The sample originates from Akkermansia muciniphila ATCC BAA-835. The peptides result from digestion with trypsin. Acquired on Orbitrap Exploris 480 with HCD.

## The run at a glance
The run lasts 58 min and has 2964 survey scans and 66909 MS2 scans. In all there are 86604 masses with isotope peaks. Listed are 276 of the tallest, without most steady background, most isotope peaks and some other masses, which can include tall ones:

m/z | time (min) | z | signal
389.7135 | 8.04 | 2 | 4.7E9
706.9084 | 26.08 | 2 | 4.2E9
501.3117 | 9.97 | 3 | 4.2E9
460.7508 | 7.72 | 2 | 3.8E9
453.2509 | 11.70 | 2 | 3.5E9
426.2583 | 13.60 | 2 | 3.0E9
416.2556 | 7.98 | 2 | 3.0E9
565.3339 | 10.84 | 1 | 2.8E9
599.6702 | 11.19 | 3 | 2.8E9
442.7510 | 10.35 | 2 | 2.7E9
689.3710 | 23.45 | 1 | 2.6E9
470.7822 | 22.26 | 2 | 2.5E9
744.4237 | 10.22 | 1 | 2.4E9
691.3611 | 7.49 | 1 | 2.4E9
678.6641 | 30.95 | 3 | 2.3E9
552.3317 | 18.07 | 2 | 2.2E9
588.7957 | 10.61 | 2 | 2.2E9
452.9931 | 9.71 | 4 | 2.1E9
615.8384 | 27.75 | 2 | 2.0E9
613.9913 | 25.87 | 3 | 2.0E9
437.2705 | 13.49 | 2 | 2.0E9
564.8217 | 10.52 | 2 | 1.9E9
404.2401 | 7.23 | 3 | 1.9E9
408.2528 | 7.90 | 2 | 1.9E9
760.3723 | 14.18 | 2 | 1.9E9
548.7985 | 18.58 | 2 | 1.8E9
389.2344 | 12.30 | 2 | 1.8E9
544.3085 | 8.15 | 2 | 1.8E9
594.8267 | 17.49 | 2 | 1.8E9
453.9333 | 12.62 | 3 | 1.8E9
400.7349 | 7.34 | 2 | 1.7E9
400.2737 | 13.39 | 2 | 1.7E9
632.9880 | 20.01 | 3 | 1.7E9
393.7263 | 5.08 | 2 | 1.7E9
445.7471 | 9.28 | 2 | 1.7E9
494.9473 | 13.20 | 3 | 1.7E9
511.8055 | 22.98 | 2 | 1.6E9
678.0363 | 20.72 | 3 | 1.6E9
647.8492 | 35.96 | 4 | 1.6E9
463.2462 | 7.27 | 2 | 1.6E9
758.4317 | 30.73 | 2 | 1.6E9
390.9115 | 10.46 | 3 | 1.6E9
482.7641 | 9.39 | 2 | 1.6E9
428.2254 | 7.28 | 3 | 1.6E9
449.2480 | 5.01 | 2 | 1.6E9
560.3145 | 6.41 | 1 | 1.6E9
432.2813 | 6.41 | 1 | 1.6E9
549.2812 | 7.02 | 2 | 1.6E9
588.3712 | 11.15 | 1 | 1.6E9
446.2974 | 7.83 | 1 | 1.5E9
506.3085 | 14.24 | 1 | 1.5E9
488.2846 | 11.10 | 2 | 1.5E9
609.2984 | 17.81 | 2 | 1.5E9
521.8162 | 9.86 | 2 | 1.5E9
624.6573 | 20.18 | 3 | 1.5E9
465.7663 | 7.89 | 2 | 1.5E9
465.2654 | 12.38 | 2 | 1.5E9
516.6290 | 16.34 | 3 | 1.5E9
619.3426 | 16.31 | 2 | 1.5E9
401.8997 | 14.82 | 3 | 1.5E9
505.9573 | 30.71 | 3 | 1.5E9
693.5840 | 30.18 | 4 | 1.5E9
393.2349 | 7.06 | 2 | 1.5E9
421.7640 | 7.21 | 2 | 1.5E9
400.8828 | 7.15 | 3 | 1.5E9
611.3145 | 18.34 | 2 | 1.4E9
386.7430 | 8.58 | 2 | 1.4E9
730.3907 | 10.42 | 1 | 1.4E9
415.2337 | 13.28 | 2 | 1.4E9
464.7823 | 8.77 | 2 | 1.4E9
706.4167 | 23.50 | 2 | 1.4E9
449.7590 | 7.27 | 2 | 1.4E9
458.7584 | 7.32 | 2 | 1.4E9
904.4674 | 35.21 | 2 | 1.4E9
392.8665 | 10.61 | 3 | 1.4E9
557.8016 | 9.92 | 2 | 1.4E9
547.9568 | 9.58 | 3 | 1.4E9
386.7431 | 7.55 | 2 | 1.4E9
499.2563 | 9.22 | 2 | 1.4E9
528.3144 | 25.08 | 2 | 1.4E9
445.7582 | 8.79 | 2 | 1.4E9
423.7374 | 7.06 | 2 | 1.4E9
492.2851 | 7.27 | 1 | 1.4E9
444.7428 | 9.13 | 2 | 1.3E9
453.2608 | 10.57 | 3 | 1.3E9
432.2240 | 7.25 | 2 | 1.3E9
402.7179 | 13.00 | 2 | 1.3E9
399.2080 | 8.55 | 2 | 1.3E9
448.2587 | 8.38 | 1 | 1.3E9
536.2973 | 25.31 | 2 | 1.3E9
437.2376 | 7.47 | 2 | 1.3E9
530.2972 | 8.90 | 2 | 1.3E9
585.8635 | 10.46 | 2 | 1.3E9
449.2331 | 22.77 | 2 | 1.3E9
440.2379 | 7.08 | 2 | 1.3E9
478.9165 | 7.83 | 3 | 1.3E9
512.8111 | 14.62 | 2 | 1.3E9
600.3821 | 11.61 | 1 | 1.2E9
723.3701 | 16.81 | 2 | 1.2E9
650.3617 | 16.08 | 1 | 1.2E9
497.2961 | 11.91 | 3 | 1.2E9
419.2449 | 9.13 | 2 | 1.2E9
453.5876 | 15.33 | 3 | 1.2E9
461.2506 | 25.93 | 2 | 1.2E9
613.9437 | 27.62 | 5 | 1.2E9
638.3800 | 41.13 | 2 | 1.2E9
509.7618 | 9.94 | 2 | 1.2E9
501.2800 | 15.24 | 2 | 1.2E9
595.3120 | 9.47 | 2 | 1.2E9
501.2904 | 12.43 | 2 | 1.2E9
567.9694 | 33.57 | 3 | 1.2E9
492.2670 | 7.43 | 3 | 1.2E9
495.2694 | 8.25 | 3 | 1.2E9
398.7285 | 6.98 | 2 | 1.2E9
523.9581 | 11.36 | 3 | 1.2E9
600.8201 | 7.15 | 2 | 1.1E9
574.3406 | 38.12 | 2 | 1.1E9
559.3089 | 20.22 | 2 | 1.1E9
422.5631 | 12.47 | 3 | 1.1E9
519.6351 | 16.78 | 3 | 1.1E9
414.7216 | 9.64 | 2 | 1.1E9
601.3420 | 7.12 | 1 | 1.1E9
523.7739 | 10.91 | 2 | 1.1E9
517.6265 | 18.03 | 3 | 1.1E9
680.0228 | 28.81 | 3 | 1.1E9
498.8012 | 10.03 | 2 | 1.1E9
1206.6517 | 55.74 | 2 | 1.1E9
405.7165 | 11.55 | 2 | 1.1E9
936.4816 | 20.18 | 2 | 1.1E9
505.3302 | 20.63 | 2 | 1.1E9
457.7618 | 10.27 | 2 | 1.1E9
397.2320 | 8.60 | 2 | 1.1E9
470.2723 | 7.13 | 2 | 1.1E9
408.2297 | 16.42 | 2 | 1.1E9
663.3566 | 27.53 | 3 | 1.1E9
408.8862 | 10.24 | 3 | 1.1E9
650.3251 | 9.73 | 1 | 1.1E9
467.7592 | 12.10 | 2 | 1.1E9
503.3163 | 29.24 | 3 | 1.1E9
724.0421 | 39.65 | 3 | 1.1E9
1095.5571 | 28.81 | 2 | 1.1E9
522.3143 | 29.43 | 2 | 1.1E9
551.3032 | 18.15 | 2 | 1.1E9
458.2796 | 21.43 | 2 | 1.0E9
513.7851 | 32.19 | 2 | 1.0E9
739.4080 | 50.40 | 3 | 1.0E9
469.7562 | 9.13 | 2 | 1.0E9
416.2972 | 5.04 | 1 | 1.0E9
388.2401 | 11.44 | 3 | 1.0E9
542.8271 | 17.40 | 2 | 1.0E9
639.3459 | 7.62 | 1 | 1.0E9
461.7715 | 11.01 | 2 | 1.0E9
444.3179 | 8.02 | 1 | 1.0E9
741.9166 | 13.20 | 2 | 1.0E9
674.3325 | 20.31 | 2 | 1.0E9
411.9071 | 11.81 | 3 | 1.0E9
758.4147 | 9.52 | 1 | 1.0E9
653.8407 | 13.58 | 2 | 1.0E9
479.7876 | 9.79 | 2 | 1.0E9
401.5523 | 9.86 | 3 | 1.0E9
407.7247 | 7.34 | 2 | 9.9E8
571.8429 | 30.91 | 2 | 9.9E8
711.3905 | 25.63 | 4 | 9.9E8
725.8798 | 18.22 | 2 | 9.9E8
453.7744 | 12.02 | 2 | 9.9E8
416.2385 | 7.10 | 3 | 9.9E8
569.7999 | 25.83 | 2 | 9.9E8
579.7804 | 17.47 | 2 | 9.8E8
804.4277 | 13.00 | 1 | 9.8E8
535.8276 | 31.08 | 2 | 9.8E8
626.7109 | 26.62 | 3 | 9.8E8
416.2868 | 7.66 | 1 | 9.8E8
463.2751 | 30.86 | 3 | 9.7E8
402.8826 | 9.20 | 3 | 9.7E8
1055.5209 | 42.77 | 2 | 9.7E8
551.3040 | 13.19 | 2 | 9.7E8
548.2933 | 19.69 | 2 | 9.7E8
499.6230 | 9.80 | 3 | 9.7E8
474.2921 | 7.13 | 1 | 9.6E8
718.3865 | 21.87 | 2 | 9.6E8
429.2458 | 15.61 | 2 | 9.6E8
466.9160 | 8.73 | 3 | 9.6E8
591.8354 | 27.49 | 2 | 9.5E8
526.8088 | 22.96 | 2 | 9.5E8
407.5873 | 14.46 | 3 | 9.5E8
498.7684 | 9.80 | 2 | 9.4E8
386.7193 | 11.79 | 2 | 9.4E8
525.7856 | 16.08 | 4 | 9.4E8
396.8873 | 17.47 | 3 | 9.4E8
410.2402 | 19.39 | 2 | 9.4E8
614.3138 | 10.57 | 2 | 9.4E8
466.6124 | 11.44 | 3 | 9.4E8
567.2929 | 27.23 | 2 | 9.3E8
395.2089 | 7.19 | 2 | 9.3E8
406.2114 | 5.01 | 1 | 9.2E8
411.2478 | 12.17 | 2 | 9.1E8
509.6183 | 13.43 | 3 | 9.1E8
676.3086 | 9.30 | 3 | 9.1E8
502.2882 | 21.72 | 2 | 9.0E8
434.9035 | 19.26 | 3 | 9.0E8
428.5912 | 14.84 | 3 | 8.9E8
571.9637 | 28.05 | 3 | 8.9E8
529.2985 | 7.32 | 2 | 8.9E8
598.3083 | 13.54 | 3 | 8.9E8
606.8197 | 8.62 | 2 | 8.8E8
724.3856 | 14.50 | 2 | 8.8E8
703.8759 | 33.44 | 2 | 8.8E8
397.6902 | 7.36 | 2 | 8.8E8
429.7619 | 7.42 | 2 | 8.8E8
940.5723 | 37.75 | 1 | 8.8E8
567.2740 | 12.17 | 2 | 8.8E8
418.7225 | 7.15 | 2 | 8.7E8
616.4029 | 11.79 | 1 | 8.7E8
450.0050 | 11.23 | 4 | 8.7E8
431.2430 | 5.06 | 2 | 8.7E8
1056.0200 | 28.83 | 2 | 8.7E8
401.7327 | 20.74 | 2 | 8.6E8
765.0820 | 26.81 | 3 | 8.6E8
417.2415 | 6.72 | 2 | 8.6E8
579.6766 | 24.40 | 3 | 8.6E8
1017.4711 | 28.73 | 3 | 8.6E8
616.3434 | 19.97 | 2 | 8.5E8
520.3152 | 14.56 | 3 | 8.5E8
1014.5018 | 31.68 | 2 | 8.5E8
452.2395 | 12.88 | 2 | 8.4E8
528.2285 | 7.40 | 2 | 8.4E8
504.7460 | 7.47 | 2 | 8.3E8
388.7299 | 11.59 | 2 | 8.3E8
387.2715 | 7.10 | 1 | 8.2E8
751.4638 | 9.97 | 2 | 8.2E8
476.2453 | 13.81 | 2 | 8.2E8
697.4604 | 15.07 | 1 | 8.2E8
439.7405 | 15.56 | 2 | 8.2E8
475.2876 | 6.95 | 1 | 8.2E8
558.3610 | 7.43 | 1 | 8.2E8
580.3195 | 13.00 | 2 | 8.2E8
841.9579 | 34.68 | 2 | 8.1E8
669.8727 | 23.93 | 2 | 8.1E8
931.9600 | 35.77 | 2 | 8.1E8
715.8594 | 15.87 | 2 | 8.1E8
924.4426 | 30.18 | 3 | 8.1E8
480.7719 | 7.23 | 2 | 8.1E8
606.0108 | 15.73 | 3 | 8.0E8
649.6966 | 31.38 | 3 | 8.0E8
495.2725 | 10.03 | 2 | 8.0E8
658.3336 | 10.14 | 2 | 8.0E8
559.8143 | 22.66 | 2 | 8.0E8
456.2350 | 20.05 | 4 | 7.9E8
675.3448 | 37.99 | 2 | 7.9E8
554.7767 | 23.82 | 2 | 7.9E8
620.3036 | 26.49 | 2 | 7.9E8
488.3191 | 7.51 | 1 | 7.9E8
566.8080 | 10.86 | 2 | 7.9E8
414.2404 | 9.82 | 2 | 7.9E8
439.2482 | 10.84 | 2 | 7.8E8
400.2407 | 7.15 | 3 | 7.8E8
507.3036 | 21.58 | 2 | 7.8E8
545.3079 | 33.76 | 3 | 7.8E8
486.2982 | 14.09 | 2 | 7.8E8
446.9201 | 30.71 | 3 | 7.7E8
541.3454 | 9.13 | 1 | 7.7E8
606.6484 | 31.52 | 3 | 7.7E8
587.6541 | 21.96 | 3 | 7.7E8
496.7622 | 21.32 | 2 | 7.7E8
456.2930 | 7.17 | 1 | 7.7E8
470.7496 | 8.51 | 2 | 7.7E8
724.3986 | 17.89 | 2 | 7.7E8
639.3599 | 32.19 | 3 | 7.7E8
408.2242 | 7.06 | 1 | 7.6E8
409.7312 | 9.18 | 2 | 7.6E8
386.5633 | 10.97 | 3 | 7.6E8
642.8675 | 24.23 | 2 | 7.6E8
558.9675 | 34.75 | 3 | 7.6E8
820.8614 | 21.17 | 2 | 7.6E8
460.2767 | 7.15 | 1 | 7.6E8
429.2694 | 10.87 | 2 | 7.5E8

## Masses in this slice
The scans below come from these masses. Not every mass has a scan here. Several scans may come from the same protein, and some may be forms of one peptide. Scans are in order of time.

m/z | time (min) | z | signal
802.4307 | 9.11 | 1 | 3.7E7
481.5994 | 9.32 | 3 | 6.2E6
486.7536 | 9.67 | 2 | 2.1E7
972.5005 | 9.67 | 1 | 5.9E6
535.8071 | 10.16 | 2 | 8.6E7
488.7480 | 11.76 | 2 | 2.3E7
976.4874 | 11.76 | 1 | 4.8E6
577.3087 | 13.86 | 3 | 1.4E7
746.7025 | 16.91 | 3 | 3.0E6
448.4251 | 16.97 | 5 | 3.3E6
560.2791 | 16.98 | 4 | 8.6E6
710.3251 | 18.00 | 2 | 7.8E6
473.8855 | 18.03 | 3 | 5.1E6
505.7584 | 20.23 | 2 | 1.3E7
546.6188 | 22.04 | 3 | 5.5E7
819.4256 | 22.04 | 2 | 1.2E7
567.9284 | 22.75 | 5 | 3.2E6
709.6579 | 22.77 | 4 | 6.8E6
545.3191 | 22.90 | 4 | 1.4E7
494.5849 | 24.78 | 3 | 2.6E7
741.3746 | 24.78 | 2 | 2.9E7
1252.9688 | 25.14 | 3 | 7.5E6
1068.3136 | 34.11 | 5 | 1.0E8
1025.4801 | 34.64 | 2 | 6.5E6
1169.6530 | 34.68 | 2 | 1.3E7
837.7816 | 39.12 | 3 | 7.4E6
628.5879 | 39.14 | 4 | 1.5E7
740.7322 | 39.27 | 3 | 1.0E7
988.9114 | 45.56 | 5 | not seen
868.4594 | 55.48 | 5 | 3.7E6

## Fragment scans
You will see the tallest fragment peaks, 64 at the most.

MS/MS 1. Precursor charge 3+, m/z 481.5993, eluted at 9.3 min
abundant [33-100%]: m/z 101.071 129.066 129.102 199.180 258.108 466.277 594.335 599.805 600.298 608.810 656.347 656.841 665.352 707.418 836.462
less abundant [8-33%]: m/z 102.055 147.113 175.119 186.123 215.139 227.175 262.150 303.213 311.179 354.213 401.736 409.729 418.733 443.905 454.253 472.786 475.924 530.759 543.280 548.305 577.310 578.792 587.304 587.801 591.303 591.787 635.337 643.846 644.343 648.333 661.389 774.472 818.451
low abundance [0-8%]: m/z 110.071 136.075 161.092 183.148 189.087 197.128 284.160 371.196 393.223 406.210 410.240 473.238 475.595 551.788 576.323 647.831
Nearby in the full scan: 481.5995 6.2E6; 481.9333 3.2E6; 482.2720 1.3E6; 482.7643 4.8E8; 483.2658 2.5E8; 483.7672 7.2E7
Likeliest peptide: ILNANDRVRESR
Confidence: confident, 99%
Source protein: Large ribosomal subunit assembly factor BipA (bipA, B2UQ24)
Matched peaks:
102.055 → E immonium
175.119 → y1+
199.180 → a2+
227.175 → b2+
262.150 → y2+
393.223 → y6-NH3++
401.736 → y6++
406.210 → y10+++
443.905 → y11+++
475.595 → parent-H2O+++
475.924 → parent-NH3+++
543.280 → y9-NH3++
551.788 → y9++
599.805 → y10-H2O++
600.298 → y10-NH3++
608.810 → y10++
656.347 → y11-H2O++
656.841 → y11-NH3++
665.352 → y11++

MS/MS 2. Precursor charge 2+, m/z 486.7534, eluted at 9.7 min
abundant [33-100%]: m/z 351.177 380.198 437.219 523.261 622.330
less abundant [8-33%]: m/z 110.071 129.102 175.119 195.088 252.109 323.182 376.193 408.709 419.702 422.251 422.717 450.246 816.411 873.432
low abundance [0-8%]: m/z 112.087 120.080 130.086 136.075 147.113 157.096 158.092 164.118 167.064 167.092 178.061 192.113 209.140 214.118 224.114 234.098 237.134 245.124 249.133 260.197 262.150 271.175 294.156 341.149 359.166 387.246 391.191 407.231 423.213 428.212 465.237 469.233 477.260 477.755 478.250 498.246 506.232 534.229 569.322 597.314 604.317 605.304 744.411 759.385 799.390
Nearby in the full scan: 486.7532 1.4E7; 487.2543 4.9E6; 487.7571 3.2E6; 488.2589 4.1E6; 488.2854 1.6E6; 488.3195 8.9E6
Likeliest peptide: VGGHVFNSR
Confidence: confident, 99%
Source protein: UDP-galactopyranose mutase (Amuc_1072, B2UR13)
Matched peaks:
110.071 → H immonium
112.087 → R-NH3 immonium
120.080 → F immonium
129.102 → a2+
157.096 → b2+
158.092 → y1-NH3+
167.092 → internal GH-CO
175.119 → y1+
195.088 → internal GH
209.140 → internal HV-CO
214.118 → b3+
237.134 → internal HV
245.124 → y2-NH3+
252.109 → internal GGH
262.150 → y2+
294.156 → internal GHV
323.182 → a4+
351.177 → b4+
359.166 → y3-NH3+
376.193 → y3+
380.198 → y6++
408.709 → y7++
422.251 → a5+
428.212 → y8-H2O++
437.219 → y8++
450.246 → b5+
498.246 → internal HVFN
506.232 → y4-NH3+
523.261 → y4+
569.322 → a6+
597.314 → b6+
604.317 → y5-H2O+
605.304 → y5-NH3+
622.330 → y5+
759.385 → y6+
799.390 → y7-NH3+
816.411 → y7+
873.432 → y8+

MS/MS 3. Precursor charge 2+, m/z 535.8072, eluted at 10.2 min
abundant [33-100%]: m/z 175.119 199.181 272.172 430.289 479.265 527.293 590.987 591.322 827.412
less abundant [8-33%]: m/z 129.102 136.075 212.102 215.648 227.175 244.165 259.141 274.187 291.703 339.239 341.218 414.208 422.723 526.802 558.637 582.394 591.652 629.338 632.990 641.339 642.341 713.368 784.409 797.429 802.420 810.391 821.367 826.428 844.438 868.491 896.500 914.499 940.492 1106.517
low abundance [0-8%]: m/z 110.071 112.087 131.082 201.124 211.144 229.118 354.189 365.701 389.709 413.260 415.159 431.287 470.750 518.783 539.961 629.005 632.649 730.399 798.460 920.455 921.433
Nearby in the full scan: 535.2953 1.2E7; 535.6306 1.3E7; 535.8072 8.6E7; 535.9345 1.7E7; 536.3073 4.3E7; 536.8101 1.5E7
Compared with scan 1, this peptide measures about 372.18 Da lighter. Shared peaks include that scan's b2+ and y1+. Shifted by that mass, divided by the ion's charge: scan 1's y9++ to 365.701 (y6++ here), y10++ to 422.723 (y7++ here), y11++ to 479.265 (y8++ here).
Likeliest peptide: ILNANDRVR
Confidence: confident, 99%
Source protein: Large ribosomal subunit assembly factor BipA (bipA, B2UQ24)
Matched peaks:
112.087 → R-NH3 immonium
175.119 → y1+
199.181 → a2+
227.175 → b2+
274.187 → y2+
341.218 → b3+
365.701 → y6++
413.260 → y3-NH3+
414.208 → y7-NH3++
415.159 → internal NAND
422.723 → y7++
430.289 → y3+
470.750 → y8-NH3++
479.265 → y8++
526.802 → parent-H2O++
527.293 → parent-NH3++
713.368 → y6-NH3+
730.399 → y6+
797.429 → b7+
826.428 → y7-H2O+
827.412 → y7-NH3+
844.438 → y7+
896.500 → b8+
940.492 → y8-NH3+

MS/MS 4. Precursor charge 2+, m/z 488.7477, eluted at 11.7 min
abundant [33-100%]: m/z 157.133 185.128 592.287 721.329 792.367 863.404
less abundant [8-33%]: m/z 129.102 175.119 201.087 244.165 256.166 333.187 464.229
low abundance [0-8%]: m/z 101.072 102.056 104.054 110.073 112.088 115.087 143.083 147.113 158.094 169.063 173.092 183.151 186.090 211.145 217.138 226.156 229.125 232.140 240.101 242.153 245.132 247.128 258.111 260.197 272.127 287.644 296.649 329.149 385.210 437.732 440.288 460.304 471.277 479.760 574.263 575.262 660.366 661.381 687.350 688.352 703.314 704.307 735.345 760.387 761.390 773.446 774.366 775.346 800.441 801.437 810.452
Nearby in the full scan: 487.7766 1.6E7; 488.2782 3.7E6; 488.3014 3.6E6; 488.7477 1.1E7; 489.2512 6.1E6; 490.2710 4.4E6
Likeliest peptide: LAAEQMTRG
Confidence: confident, 99%
Source protein: UDP-galactopyranose mutase (Amuc_1072, B2UR13)
Matched peaks:
101.072 → Q immonium
102.056 → E immonium
104.054 → M immonium
112.088 → R-NH3 immonium
157.133 → a2+
173.092 → internal AE-CO
185.128 → b2+
201.087 → internal AE
232.140 → y2+
256.166 → b3+
258.111 → internal EQ
287.644 → y5-H2O++
296.649 → y5++
333.187 → y3+
385.210 → b4+
464.229 → y4+
575.262 → y5-NH3+
592.287 → y5+
703.314 → y6-H2O+
704.307 → y6-NH3+
721.329 → y6+
775.346 → y7-NH3+
792.367 → y7+
863.404 → y8+

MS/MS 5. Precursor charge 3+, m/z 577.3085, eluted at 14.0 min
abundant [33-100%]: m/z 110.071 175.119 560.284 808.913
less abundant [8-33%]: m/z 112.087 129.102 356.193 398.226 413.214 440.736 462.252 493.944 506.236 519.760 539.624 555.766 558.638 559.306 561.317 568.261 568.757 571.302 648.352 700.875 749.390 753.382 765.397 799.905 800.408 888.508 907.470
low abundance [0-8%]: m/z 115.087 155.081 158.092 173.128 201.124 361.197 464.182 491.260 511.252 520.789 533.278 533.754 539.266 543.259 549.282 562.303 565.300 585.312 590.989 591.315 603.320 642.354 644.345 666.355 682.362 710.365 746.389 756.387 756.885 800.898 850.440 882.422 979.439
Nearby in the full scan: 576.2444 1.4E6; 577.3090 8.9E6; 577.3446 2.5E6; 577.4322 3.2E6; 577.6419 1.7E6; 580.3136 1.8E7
Likeliest peptide: ISELRSHGTTSVLC[+71.0371]R
Confidence: likely, 75%
Also possible: another sequence or form - unlikely, 25%
Source protein: UDP-galactopyranose mutase (Amuc_1072, B2UR13), if the peptide is right
Matched peaks:
110.071 → H immonium
112.087 → R-NH3 immonium
158.092 → y1-NH3+
173.128 → a2+
175.119 → y1+
201.124 → b2+
440.736 → b8++
462.252 → y3+
491.260 → b9++
533.278 → b10-NH3++
561.317 → y4+
571.302 → parent-H2O+++
648.352 → y5+
682.362 → b13-H2O++
700.875 → y12++
749.390 → y6+
756.387 → y13-H2O++
756.885 → y13-NH3++
765.397 → y13++
799.905 → y14-H2O++
800.408 → y14-NH3++
808.913 → y14++
850.440 → y7+
907.470 → y8+

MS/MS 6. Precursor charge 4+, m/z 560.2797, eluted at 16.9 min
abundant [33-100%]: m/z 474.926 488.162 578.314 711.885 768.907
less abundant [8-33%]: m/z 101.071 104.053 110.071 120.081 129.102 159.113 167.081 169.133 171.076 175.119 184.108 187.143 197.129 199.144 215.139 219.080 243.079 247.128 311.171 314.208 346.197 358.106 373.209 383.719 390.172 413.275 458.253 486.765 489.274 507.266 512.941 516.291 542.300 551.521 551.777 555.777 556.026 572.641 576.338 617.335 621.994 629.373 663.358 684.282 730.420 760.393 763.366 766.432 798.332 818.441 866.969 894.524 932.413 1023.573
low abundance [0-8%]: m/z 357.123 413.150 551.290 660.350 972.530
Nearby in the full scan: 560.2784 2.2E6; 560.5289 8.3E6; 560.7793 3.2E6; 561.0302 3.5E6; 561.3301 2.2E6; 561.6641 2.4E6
Likeliest peptide: QMDMPVNPC[+71.0371]KEKHLNNIR
Confidence: probable, 90%
Source protein: Large ribosomal subunit assembly factor BipA (bipA, B2UQ24)
Matched peaks:
101.071 → a1+
104.053 → M immonium
110.071 → H immonium
169.133 → internal PV-CO
175.119 → y1+
197.129 → internal PV
243.079 → b2-NH3+
311.171 → internal PVN
357.123 → b3-H2O+
358.106 → b3-NH3+
383.719 → y6++
474.926 → y11+++
488.162 → b4-H2O+
512.941 → y12+++
516.291 → y4+
555.777 → parent-H2O++++
556.026 → parent-NH3++++
576.338 → y9++
578.314 → y14+++
621.994 → y15+++
629.373 → y5+
663.358 → y10++
684.282 → b6-H2O+
711.885 → y11++
760.393 → y12-NH3++
766.432 → y6+
768.907 → y12++
798.332 → b7-H2O+
818.441 → y13++
866.969 → y14++
894.524 → y7+
1023.573 → y8+

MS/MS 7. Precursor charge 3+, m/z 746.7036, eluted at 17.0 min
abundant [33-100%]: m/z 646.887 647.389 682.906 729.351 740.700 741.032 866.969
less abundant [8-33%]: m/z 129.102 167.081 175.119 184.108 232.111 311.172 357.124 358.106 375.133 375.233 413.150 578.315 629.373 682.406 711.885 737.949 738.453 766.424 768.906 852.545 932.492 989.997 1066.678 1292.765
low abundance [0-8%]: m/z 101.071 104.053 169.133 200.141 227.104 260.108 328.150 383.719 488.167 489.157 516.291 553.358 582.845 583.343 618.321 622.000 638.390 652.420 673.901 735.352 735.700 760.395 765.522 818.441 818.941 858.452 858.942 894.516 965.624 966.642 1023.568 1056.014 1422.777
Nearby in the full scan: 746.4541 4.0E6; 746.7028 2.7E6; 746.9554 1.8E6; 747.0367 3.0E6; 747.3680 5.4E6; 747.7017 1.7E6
The same neutral mass as scan 6, at another charge and at about the same time. The peaks in common include scan 6's y6+, y6++, y7+, y8+, y11++, y12++, y13++ and y14++.
Likeliest peptide: QMDMPVNPC[+71.0371]KEKHLNNIR
Confidence: likely, 70%
Also possible: another sequence or form - unlikely, 30%
Source protein: Large ribosomal subunit assembly factor BipA (bipA, B2UQ24), if the peptide is right
Matched peaks:
101.071 → a1+
104.053 → M immonium
175.119 → y1+
232.111 → a2+
260.108 → b2+
311.172 → internal PVN
357.124 → b3-H2O+
358.106 → b3-NH3+
375.133 → b3+
383.719 → y6++
488.167 → b4-H2O+
516.291 → y4+
629.373 → y5+
711.885 → y11++
740.700 → parent-H2O+++
741.032 → parent-NH3+++
760.395 → y12-NH3++
766.424 → y6+
768.906 → y12++
818.441 → y13++
818.941 → y13++ 13C
858.452 → y14-NH3++
866.969 → y14++
894.516 → y7+
932.492 → y15++
989.997 → y16++
1023.568 → y8+
1422.777 → y11+

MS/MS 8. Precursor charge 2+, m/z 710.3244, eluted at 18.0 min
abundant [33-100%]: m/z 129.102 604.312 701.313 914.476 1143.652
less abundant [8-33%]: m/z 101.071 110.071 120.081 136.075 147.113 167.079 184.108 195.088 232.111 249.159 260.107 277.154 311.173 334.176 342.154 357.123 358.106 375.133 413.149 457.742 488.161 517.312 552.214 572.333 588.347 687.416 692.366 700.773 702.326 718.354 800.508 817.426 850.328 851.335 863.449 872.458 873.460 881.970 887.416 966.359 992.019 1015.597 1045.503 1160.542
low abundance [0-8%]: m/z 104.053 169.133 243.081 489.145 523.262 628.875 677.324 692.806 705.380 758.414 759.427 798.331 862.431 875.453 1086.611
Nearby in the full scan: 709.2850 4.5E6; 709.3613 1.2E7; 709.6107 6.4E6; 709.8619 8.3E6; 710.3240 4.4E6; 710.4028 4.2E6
Likeliest peptide: QMDMPVNPCKEK
Confidence: confident, 99%
Source protein: Large ribosomal subunit assembly factor BipA (bipA, B2UQ24)
Matched peaks:
101.071 → a1+
104.053 → M immonium
129.102 → y1-H2O+
147.113 → y1+
232.111 → a2+
243.081 → b2-NH3+
260.107 → b2+
311.173 → internal PVN
357.123 → b3-H2O+
358.106 → b3-NH3+
375.133 → b3+
457.742 → y8++
488.161 → b4-H2O+
489.145 → b4-NH3+
523.262 → y9++
604.312 → y5+
701.313 → parent-H2O++
718.354 → y6+
798.331 → b7-H2O+
817.426 → y7+
914.476 → y8+
1160.542 → y10+

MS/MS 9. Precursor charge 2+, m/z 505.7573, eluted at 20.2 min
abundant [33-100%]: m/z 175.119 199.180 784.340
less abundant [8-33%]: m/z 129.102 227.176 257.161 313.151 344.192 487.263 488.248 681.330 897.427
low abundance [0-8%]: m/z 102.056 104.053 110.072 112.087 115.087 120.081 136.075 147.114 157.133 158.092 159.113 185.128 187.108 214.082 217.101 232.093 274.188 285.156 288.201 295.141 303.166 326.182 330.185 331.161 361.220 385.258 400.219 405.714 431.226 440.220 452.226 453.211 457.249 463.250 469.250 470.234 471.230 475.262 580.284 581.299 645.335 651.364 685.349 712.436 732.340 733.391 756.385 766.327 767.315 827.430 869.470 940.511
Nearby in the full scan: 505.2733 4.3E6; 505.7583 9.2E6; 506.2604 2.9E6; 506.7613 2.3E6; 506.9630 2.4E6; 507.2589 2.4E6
Likeliest peptide: IICTGNFSR
Confidence: confident, 99%
Source protein: UDP-galactopyranose mutase (Amuc_1072, B2UR13)
Matched peaks:
112.087 → R-NH3 immonium
120.081 → F immonium
158.092 → y1-NH3+
175.119 → y1+
199.180 → a2+
217.101 → internal IC
227.176 → b2+
330.185 → b3+
488.248 → b5+
580.284 → y5+
681.330 → y6+
732.340 → b7-NH3+
766.327 → y7-H2O+
767.315 → y7-NH3+
784.340 → y7+
897.427 → y8+

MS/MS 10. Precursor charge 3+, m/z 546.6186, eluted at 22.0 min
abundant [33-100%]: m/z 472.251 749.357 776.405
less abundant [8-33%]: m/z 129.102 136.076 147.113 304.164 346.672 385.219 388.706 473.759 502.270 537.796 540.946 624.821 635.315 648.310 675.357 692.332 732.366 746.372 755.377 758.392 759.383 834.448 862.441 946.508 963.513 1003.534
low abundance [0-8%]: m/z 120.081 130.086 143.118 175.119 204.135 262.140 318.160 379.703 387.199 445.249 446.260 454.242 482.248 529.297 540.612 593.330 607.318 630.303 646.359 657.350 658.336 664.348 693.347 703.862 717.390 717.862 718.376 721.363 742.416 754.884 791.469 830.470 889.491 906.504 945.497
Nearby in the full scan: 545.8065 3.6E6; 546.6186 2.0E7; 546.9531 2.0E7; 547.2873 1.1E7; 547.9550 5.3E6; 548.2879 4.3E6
Likeliest peptide: RIDSYGGITERWGK
Confidence: confident, 99%
Source protein: Nitrilase/cyanide hydratase and apolipoprotein N-acyltransferase (Amuc_2118, B2UPP9)
Matched peaks:
129.102 → y1-H2O+
130.086 → y1-NH3+
136.076 → Y immonium
147.113 → y1+
204.135 → y2+
318.160 → b5++
346.672 → b6++
379.703 → y6-H2O++
385.219 → b3+
387.199 → internal TER
388.706 → y6++
445.249 → y7++
454.242 → b4-H2O+
472.251 → b4+
473.759 → y8++
482.248 → b9++
502.270 → y9++
540.612 → parent-H2O+++
540.946 → parent-NH3+++
607.318 → a5+
624.821 → b11++
635.315 → b5+
657.350 → y5-H2O+
658.336 → y5-NH3+
675.357 → y5+
692.332 → b6+
717.862 → b12++
721.363 → a7+
732.366 → y13-H2O++
746.372 → b13++
749.357 → b7+
758.392 → y6-H2O+
759.383 → y6-NH3+
776.405 → y6+
834.448 → a8+
862.441 → b8+
889.491 → y7+
946.508 → y8+
1003.534 → y9+

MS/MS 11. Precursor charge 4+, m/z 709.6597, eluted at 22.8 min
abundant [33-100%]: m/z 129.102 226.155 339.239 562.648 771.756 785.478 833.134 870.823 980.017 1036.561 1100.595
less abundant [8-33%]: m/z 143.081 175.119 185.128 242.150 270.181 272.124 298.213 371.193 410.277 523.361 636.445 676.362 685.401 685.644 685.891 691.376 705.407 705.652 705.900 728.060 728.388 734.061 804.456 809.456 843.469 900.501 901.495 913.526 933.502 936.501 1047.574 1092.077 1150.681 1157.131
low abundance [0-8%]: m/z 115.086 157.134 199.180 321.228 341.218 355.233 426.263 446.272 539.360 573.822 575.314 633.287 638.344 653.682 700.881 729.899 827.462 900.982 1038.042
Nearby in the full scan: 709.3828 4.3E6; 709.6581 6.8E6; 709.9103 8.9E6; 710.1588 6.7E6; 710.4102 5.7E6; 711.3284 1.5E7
Likeliest peptide: PKIALIQLSADARPSVNKEKTESAIR
Confidence: confident, 99%
Source protein: Nitrilase/cyanide hydratase and apolipoprotein N-acyltransferase (Amuc_2118, B2UPP9)
Matched peaks:
157.134 → internal IA-CO
175.119 → y1+
185.128 → internal IA
226.155 → b2+
242.150 → internal IQ
298.213 → internal IAL
321.228 → b3-H2O+
339.239 → b3+
355.233 → internal LIQ
410.277 → b4+
446.272 → y4+
523.361 → b5+
562.648 → y15+++
575.314 → y5+
636.445 → b6+
653.682 → y18+++
676.362 → y6+
691.376 → y19+++
705.407 → parent-NH3++++
705.652 → parent-NH3++++ 13C
705.900 → parent-NH3++++ 13C2
729.899 → y13++
734.061 → y20+++
771.756 → y21+++
804.456 → y7+
809.456 → y22+++
833.134 → y23+++
843.469 → y15++
870.823 → y24+++
900.982 → y16++
913.526 → y25+++
933.502 → y8+
936.501 → y17++
980.017 → y18++
1036.561 → y19++
1092.077 → y20-NH3++
1100.595 → y20++
1150.681 → b11+
1157.131 → y21++
Likely interfering peptide: AAEVFDPKAWKR (2+, m/z 709.38): b2+ 143.081, b3+ 272.124, b4+ 371.193, b6+ 633.287, y6+ 785.478, y7+ 900.501, y8+ 1047.574

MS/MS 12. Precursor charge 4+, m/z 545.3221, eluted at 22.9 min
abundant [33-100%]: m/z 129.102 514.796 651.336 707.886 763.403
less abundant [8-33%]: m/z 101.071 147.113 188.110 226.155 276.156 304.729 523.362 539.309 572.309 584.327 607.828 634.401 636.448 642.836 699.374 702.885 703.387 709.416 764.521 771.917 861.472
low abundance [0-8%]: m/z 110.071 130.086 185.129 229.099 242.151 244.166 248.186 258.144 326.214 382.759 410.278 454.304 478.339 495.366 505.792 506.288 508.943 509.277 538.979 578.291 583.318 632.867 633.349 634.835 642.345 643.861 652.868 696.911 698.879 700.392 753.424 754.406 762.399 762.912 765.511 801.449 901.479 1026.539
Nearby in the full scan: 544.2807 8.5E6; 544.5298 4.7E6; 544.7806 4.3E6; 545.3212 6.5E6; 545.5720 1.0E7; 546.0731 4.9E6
Against scan 11, the neutral mass is about 657.35 Da lighter. Shared peaks include scan 11's b2+, b4+, b5+ and b6+. Shifted by that mass, divided by the ion's charge: that scan's y8+ to 276.156 (y2+ here), y15++ to 514.796 (y9++ here), y16++ to 572.309 (y10++ here), y17++ to 607.828 (y11++ here), y19++ to 707.886 (y13++ here).
Likeliest peptide: PKIALIQLSADARPSVNKEK
Confidence: confident, 99%
Source protein: Nitrilase/cyanide hydratase and apolipoprotein N-acyltransferase (Amuc_2118, B2UPP9)
Matched peaks:
101.071 → Q immonium
129.102 → y1-H2O+
130.086 → y1-NH3+
147.113 → y1+
185.129 → internal IA
226.155 → b2+
242.151 → internal IQ
258.144 → y2-H2O+
276.156 → y2+
382.759 → b7++
410.278 → b4+
495.366 → a5+
505.792 → y9-H2O++
506.288 → y9-NH3++
514.796 → y9++
523.362 → b5+
572.309 → y10++
607.828 → y11++
636.448 → b6+
642.345 → y12-H2O++
642.836 → y12-NH3++
698.879 → y13-H2O++
699.374 → y13-NH3++
707.886 → y13++
762.912 → y14-H2O++
763.403 → y14-NH3++
771.917 → y14++
801.449 → y7+

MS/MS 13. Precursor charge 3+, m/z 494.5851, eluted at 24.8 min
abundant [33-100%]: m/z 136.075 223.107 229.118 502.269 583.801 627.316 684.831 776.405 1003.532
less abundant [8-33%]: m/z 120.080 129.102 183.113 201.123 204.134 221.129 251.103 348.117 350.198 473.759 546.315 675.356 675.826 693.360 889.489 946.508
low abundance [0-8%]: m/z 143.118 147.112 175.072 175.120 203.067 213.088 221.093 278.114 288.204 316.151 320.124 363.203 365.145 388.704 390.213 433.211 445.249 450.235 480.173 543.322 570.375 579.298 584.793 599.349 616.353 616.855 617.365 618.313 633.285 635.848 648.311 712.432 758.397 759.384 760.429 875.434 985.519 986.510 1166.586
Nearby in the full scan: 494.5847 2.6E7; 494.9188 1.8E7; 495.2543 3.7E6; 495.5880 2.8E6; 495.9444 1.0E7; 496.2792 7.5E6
Relative to scan 10, the neutral mass is about 156.10 Da lighter. The peaks in common include that scan's y6+, y6++, y7+, y7++, y8+, y8++, y9+ and y9++. Shifted by that mass: that scan's b3+ to 229.118 (b2+ here), b4+ to 316.151 (b3+ here).
Likeliest peptide: IDSYGGITERWGK
Confidence: confident, 99%
Source protein: Nitrilase/cyanide hydratase and apolipoprotein N-acyltransferase (Amuc_2118, B2UPP9)
Matched peaks:
129.102 → y1-H2O+
136.075 → Y immonium
147.112 → y1+
175.072 → internal DS-CO
201.123 → a2+
203.067 → internal DS
204.134 → y2+
221.093 → internal YG
223.107 → internal SY-CO
229.118 → b2+
251.103 → internal SY
278.114 → internal YGG
316.151 → b3+
365.145 → internal SYGG
388.704 → y6++
390.213 → y3+
445.249 → y7++
473.759 → y8++
502.269 → y9++
546.315 → y4+
583.801 → y10++
618.313 → y11-H2O++
627.316 → y11++
675.356 → y5+
675.826 → y12-H2O++
684.831 → y12++
758.397 → y6-H2O+
759.384 → y6-NH3+
776.405 → y6+
889.489 → y7+
946.508 → y8+
985.519 → y9-H2O+
986.510 → y9-NH3+
1003.532 → y9+
1166.586 → y10+

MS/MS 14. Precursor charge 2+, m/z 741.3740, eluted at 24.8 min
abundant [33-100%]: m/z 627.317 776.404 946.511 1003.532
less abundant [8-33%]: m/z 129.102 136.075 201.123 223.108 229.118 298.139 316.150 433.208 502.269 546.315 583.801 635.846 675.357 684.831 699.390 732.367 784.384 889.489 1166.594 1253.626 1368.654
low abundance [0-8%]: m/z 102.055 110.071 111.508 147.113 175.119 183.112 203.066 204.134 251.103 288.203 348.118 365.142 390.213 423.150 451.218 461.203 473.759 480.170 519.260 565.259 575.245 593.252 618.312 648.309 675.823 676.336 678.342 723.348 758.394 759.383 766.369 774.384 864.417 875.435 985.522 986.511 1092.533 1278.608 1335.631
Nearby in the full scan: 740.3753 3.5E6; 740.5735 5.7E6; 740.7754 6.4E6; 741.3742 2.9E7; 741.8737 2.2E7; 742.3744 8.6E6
Same neutral mass as scan 13, at another charge and at about the same time. Recurring here: scan 13's y8+, y8++, y9+, y9++, y10+, y10++, y11++ and y12++.
Likeliest peptide: IDSYGGITERWGK
Confidence: confident, 99%
Source protein: Nitrilase/cyanide hydratase and apolipoprotein N-acyltransferase (Amuc_2118, B2UPP9)
Matched peaks:
102.055 → E immonium
129.102 → y1-H2O+
136.075 → Y immonium
147.113 → y1+
201.123 → a2+
203.066 → internal DS
204.134 → y2+
223.108 → internal SY-CO
229.118 → b2+
251.103 → internal SY
298.139 → b3-H2O+
316.150 → b3+
365.142 → internal SYGG
390.213 → y3+
423.150 → internal DSYG
461.203 → b4-H2O+
473.759 → y8++
502.269 → y9++
546.315 → y4+
565.259 → a6+
575.245 → b6-H2O+
583.801 → y10++
593.252 → b6+
618.312 → y11-H2O++
627.317 → y11++
675.357 → y5+
675.823 → y12-H2O++
684.831 → y12++
732.367 → parent-H2O++
758.394 → y6-H2O+
759.383 → y6-NH3+
776.404 → y6+
889.489 → y7+
946.511 → y8+
985.522 → y9-H2O+
986.511 → y9-NH3+
1003.532 → y9+
1092.533 → b10+
1166.594 → y10+
1253.626 → y11+
1278.608 → b11+
1335.631 → b12+
1368.654 → y12+

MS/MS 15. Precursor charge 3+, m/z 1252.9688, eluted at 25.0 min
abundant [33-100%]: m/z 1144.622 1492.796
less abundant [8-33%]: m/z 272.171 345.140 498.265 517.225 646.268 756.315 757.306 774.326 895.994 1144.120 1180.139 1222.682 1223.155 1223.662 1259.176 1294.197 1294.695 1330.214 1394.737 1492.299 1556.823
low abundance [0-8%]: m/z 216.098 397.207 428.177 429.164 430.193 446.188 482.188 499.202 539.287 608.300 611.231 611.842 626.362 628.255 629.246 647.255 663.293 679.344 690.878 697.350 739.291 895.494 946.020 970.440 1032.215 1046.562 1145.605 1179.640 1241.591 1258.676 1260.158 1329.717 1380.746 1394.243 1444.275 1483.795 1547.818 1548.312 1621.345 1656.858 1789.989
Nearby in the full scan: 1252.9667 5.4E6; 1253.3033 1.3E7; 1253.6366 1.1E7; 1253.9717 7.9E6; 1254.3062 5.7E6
Likeliest peptide: unassigned

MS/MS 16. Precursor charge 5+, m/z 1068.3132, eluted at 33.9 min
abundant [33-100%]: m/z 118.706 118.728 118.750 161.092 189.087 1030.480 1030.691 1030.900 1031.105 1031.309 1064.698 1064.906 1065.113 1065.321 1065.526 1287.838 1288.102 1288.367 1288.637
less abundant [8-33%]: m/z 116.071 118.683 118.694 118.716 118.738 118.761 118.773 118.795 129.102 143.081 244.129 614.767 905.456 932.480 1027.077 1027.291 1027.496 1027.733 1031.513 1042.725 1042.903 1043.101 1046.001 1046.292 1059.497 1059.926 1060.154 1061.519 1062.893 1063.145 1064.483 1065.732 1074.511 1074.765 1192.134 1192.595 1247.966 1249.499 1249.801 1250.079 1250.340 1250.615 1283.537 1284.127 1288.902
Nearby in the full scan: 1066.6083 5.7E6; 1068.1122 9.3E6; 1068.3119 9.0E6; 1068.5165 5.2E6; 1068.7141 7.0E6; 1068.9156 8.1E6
Likeliest peptide: none found

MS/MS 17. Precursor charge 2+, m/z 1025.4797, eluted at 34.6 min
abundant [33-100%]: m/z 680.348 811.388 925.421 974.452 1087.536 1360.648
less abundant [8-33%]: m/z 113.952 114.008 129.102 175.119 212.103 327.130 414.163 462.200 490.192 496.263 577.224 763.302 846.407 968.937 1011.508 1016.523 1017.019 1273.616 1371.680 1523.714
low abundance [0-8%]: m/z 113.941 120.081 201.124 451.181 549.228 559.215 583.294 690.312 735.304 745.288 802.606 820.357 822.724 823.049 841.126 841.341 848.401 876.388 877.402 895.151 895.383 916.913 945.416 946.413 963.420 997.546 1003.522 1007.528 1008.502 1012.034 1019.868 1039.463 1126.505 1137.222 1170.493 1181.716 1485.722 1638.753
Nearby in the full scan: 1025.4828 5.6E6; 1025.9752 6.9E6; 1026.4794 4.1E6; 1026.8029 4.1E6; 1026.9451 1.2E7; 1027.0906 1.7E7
Likeliest peptide: ISPNDYSWIYMPSPSHR
Confidence: confident, 99%
Source protein: UDP-galactopyranose mutase (Amuc_1072, B2UR13)
Matched peaks:
175.119 → y1+
201.124 → b2+
212.103 → internal PN
327.130 → internal PND
414.163 → internal SPND
490.192 → internal PNDY
496.263 → y4+
577.224 → internal PNDYS
583.294 → y5+
680.348 → y6+
690.312 → b6+
763.302 → internal PNDYSW
811.388 → y7+
916.913 → y15-NH3++
925.421 → y15++
945.416 → b8-H2O+
946.413 → b8-H2O+ 13C
963.420 → b8+
968.937 → y16++
974.452 → y8+
1087.536 → y9+
1273.616 → y10+
1360.648 → y11+
1523.714 → y12+

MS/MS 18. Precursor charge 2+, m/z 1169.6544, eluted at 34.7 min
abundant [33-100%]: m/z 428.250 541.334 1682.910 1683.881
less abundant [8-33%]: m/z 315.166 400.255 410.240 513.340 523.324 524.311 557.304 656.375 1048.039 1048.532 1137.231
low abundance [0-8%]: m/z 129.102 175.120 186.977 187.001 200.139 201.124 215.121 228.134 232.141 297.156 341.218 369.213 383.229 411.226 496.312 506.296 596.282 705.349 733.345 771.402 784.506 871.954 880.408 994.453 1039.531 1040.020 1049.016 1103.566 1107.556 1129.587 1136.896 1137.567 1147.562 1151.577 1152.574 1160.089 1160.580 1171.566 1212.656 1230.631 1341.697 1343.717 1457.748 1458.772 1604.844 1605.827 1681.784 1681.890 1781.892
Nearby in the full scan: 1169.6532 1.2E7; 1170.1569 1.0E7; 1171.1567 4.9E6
Likeliest peptide: none found

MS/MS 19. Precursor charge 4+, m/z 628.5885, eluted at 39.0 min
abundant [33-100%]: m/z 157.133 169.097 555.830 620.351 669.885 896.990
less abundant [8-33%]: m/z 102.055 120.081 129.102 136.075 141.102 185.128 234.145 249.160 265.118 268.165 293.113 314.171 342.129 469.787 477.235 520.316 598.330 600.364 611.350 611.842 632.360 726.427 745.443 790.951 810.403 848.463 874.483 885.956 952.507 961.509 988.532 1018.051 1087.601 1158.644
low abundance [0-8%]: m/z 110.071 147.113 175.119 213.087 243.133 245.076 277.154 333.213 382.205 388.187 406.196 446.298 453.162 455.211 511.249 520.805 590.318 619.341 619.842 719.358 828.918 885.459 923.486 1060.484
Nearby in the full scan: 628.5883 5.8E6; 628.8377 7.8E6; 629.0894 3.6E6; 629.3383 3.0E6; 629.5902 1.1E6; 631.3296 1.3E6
Likeliest peptide: AIEYIEPDELVEATPHFIRLR
Confidence: confident, 99%
Source protein: Large ribosomal subunit assembly factor BipA (bipA, B2UQ24)
Matched peaks:
102.055 → E immonium
110.071 → H immonium
120.081 → F immonium
136.075 → Y immonium
157.133 → a2+
175.119 → y1+
185.128 → b2+
213.087 → internal PD
243.133 → internal IE
245.076 → internal DE
249.160 → internal YI-CO
265.118 → internal EY-CO
277.154 → internal YI
293.113 → internal EY
314.171 → b3+
342.129 → internal EPD
388.187 → internal IEY-H2O
406.196 → internal IEY
455.211 → internal IEPD
469.787 → y7++
477.235 → b4+
520.316 → y8++
555.830 → y9++
590.318 → b5+
598.330 → y15+++
611.350 → y10-H2O++
611.842 → y10-NH3++
620.351 → y10++
669.885 → y11++
719.358 → b6+
726.427 → y12++
790.951 → y13++
848.463 → y14++
896.990 → y15++
952.507 → y16-H2O++
961.509 → y16++
1018.051 → y17++
1060.484 → b9+

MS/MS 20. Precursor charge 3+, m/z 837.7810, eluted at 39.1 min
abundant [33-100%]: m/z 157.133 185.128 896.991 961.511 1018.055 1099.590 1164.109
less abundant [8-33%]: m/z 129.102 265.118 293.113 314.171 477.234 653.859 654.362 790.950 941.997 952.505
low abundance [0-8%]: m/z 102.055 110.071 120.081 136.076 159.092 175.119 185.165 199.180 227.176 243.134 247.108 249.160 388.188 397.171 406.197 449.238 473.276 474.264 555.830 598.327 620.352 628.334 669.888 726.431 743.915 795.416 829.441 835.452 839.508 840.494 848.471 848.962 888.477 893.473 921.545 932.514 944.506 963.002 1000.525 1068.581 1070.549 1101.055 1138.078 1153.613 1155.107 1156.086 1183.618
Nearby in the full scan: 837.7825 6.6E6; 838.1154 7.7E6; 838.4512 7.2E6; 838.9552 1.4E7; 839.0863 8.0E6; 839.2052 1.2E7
Same neutral mass as scan 19, at another charge and at about the same time. The peaks in common include scan 19's y10++, y11++, y12++, y13++, y14++, y15++, y16++ and y17++.
Likeliest peptide: AIEYIEPDELVEATPHFIRLR
Confidence: confident, 99%
Source protein: Large ribosomal subunit assembly factor BipA (bipA, B2UQ24)
Matched peaks:
102.055 → E immonium
110.071 → H immonium
120.081 → F immonium
136.076 → Y immonium
157.133 → a2+
175.119 → y1+
185.128 → b2+
243.134 → internal IE
265.118 → internal EY-CO
293.113 → internal EY
314.171 → b3+
388.188 → internal IEY-H2O
406.197 → internal IEY
449.238 → a4+
477.234 → b4+
555.830 → y9++
620.352 → y10++
669.888 → y11++
726.431 → y12++
790.950 → y13++
848.471 → y14++
888.477 → y15-NH3++
896.991 → y15++
921.545 → y7-NH3+
952.505 → y16-H2O++
961.511 → y16++
1018.055 → y17++
1099.590 → y18++
1155.107 → y19-H2O++
1164.109 → y19++

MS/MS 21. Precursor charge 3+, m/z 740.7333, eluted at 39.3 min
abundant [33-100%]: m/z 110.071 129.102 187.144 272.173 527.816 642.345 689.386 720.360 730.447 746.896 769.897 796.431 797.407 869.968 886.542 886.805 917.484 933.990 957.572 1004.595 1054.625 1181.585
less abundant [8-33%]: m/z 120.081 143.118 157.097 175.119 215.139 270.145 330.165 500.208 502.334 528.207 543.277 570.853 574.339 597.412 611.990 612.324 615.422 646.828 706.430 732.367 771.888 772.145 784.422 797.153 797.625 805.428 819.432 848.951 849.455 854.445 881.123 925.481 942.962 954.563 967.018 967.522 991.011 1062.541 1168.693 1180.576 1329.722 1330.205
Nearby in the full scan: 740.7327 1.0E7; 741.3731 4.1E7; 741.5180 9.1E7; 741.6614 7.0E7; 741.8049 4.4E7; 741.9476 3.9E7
Likeliest peptide: SSIVHELLELYRNPPAEPR
Confidence: probable, 90%
Source protein: UDP-galactopyranose mutase (Amuc_1072, B2UR13)
Matched peaks:
110.071 → H immonium
175.119 → y1+
270.145 → b3-H2O+
272.173 → y2+
784.422 → y13++
848.951 → y14++
849.455 → y14++ 13C
917.484 → y15++
967.018 → y16++
967.522 → y16++ 13C
Likely interfering peptide: TIDELKKLNLPAGVDITIRI (3+, m/z 741.44): b2+ 215.139, b3+ 330.165, y4+ 502.334, y5+ 615.422, y6+ 730.447, y9+ 957.572, y10+ 1054.625, b10+ 1168.693

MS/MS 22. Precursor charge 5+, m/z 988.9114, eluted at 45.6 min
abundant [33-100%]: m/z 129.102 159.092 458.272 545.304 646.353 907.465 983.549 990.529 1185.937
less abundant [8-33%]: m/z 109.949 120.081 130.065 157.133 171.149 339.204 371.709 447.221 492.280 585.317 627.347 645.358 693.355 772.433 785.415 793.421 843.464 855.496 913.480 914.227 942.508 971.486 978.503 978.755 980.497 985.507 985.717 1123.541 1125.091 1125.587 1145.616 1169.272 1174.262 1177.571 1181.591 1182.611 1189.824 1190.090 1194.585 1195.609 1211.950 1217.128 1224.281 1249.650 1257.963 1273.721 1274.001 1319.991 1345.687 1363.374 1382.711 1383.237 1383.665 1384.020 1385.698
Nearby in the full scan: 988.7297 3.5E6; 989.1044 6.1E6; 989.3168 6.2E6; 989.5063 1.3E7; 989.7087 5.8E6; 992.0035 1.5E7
Likeliest peptide: RTKCGQKPEKNLHWLFWEPMLVPRPVLERPFQSHFNVHCR
Confidence: possible, 40%
Also possible: another sequence or form - possible, 60%
Source protein: Uncharacterized protein (AMLFYP55_00677, A0A6N2U4T5), if the peptide is right
Matched peaks:
120.081 → F immonium
159.092 → W immonium
785.415 → b7-NH3+
985.507 → parent-NH3^5
1181.591 → b19-NH3++
1190.090 → b19++
1224.281 → y29+++
1385.698 → y23-H2O++

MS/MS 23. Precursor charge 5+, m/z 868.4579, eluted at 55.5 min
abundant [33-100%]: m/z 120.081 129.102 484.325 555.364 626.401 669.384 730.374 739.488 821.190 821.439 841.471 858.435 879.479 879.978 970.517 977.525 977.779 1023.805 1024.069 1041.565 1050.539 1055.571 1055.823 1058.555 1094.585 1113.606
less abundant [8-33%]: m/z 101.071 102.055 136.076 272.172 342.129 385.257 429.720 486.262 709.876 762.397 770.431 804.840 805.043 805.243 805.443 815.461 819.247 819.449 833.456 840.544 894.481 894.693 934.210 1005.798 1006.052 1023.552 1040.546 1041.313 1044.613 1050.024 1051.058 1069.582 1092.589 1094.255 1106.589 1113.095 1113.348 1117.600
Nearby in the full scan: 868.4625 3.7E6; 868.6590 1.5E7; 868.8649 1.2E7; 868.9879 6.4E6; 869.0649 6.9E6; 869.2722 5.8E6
Likeliest peptide: SATKGDGIQLSPPVIFSLERAIEYIEPDELVEATPHFIR
Confidence: probable, 90%
Source protein: Large ribosomal subunit assembly factor BipA (bipA, B2UQ24)
Matched peaks:
101.071 → Q immonium
102.055 → E immonium
120.081 → F immonium
136.076 → Y immonium
342.129 → internal EPD
429.720 → b9++
486.262 → b10++
669.384 → y5+
730.374 → b8+
762.397 → y13++
770.431 → y6+
841.471 → y7+
858.435 → b9+
970.517 → y8+
1040.546 → b11-H2O+
1058.555 → b11+
1069.582 → y9+
1094.255 → y28+++
1094.585 → y28+++ 13C

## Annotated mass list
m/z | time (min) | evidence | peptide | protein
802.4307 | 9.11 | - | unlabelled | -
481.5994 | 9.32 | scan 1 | ILNANDRVRESR | bipA
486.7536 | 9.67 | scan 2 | VGGHVFNSR | UDP-galactopyranose mutase (B2UR13)
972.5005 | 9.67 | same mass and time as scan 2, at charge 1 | VGGHVFNSR | UDP-galactopyranose mutase (B2UR13)
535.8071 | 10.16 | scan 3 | ILNANDRVR | bipA
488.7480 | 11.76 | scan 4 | LAAEQMTRG | UDP-galactopyranose mutase (B2UR13)
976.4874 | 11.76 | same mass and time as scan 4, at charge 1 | LAAEQMTRG | UDP-galactopyranose mutase (B2UR13)
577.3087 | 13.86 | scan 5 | ISELRSHGTTSVLC[+71.0371]R (uncertain) | UDP-galactopyranose mutase (B2UR13), if the peptide is right
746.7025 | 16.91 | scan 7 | QMDMPVNPC[+71.0371]KEKHLNNIR (uncertain) | bipA, if the peptide is right
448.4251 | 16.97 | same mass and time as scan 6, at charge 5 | QMDMPVNPC[+71.0371]KEKHLNNIR | bipA
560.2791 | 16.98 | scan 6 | QMDMPVNPC[+71.0371]KEKHLNNIR | bipA
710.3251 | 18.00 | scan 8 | QMDMPVNPCKEK | bipA
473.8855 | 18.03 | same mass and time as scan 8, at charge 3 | QMDMPVNPCKEK | bipA
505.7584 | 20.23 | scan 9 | IICTGNFSR | UDP-galactopyranose mutase (B2UR13)
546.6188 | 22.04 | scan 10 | RIDSYGGITERWGK | Nitrilase/cyanide hydratase and apolipoprotein N-acyltransferase (B2UPP9)
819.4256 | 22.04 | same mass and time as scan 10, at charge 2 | RIDSYGGITERWGK | Nitrilase/cyanide hydratase and apolipoprotein N-acyltransferase (B2UPP9)
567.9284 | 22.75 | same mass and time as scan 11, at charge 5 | PKIALIQLSADARPSVNKEKTESAIR | Nitrilase/cyanide hydratase and apolipoprotein N-acyltransferase (B2UPP9)
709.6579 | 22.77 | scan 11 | PKIALIQLSADARPSVNKEKTESAIR | Nitrilase/cyanide hydratase and apolipoprotein N-acyltransferase (B2UPP9)
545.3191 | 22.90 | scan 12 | PKIALIQLSADARPSVNKEK | Nitrilase/cyanide hydratase and apolipoprotein N-acyltransferase (B2UPP9)
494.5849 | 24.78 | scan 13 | IDSYGGITERWGK | Nitrilase/cyanide hydratase and apolipoprotein N-acyltransferase (B2UPP9)
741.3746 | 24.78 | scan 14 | IDSYGGITERWGK | Nitrilase/cyanide hydratase and apolipoprotein N-acyltransferase (B2UPP9)
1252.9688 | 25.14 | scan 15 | unlabelled | -
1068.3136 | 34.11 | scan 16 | unlabelled | -
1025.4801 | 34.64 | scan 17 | ISPNDYSWIYMPSPSHR | UDP-galactopyranose mutase (B2UR13)
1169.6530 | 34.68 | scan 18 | unlabelled | -
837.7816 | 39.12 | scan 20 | AIEYIEPDELVEATPHFIRLR | bipA
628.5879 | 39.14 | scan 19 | AIEYIEPDELVEATPHFIRLR | bipA
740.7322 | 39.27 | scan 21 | SSIVHELLELYRNPPAEPR | UDP-galactopyranose mutase (B2UR13)
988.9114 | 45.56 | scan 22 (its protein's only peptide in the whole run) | RTKCGQKPEKNLHWLFWEPMLVPRPVLERPFQSHFNVHCR (only a guess) | Uncharacterized protein (A0A6N2U4T5), if the peptide is right (rests on one peptide)
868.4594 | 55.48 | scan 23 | SATKGDGIQLSPPVIFSLERAIEYIEPDELVEATPHFIR | bipA

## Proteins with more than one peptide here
- Scans 1, 3, 6, 8, 19, 20 and 23: 6 peptides of Large ribosomal subunit assembly factor BipA (bipA, B2UQ24). These scans cover residues 535-593 and 596-607 of its 611 residues. Scan 7 may belong here too.
- Scans 2, 4, 9, 17 and 21: 5 peptides of UDP-galactopyranose mutase (Amuc_1072, B2UR13). These scans cover residues 53-61, 113-131, 288-304, 308-316 and 413-421 of its 421 residues. Scan 5 may belong here too.
- Scans 10, 11, 12, 13 and 14: 4 peptides of Nitrilase/cyanide hydratase and apolipoprotein N-acyltransferase (Amuc_2118, B2UPP9). These scans cover residues 2-27 and 272-285 of its 285 residues.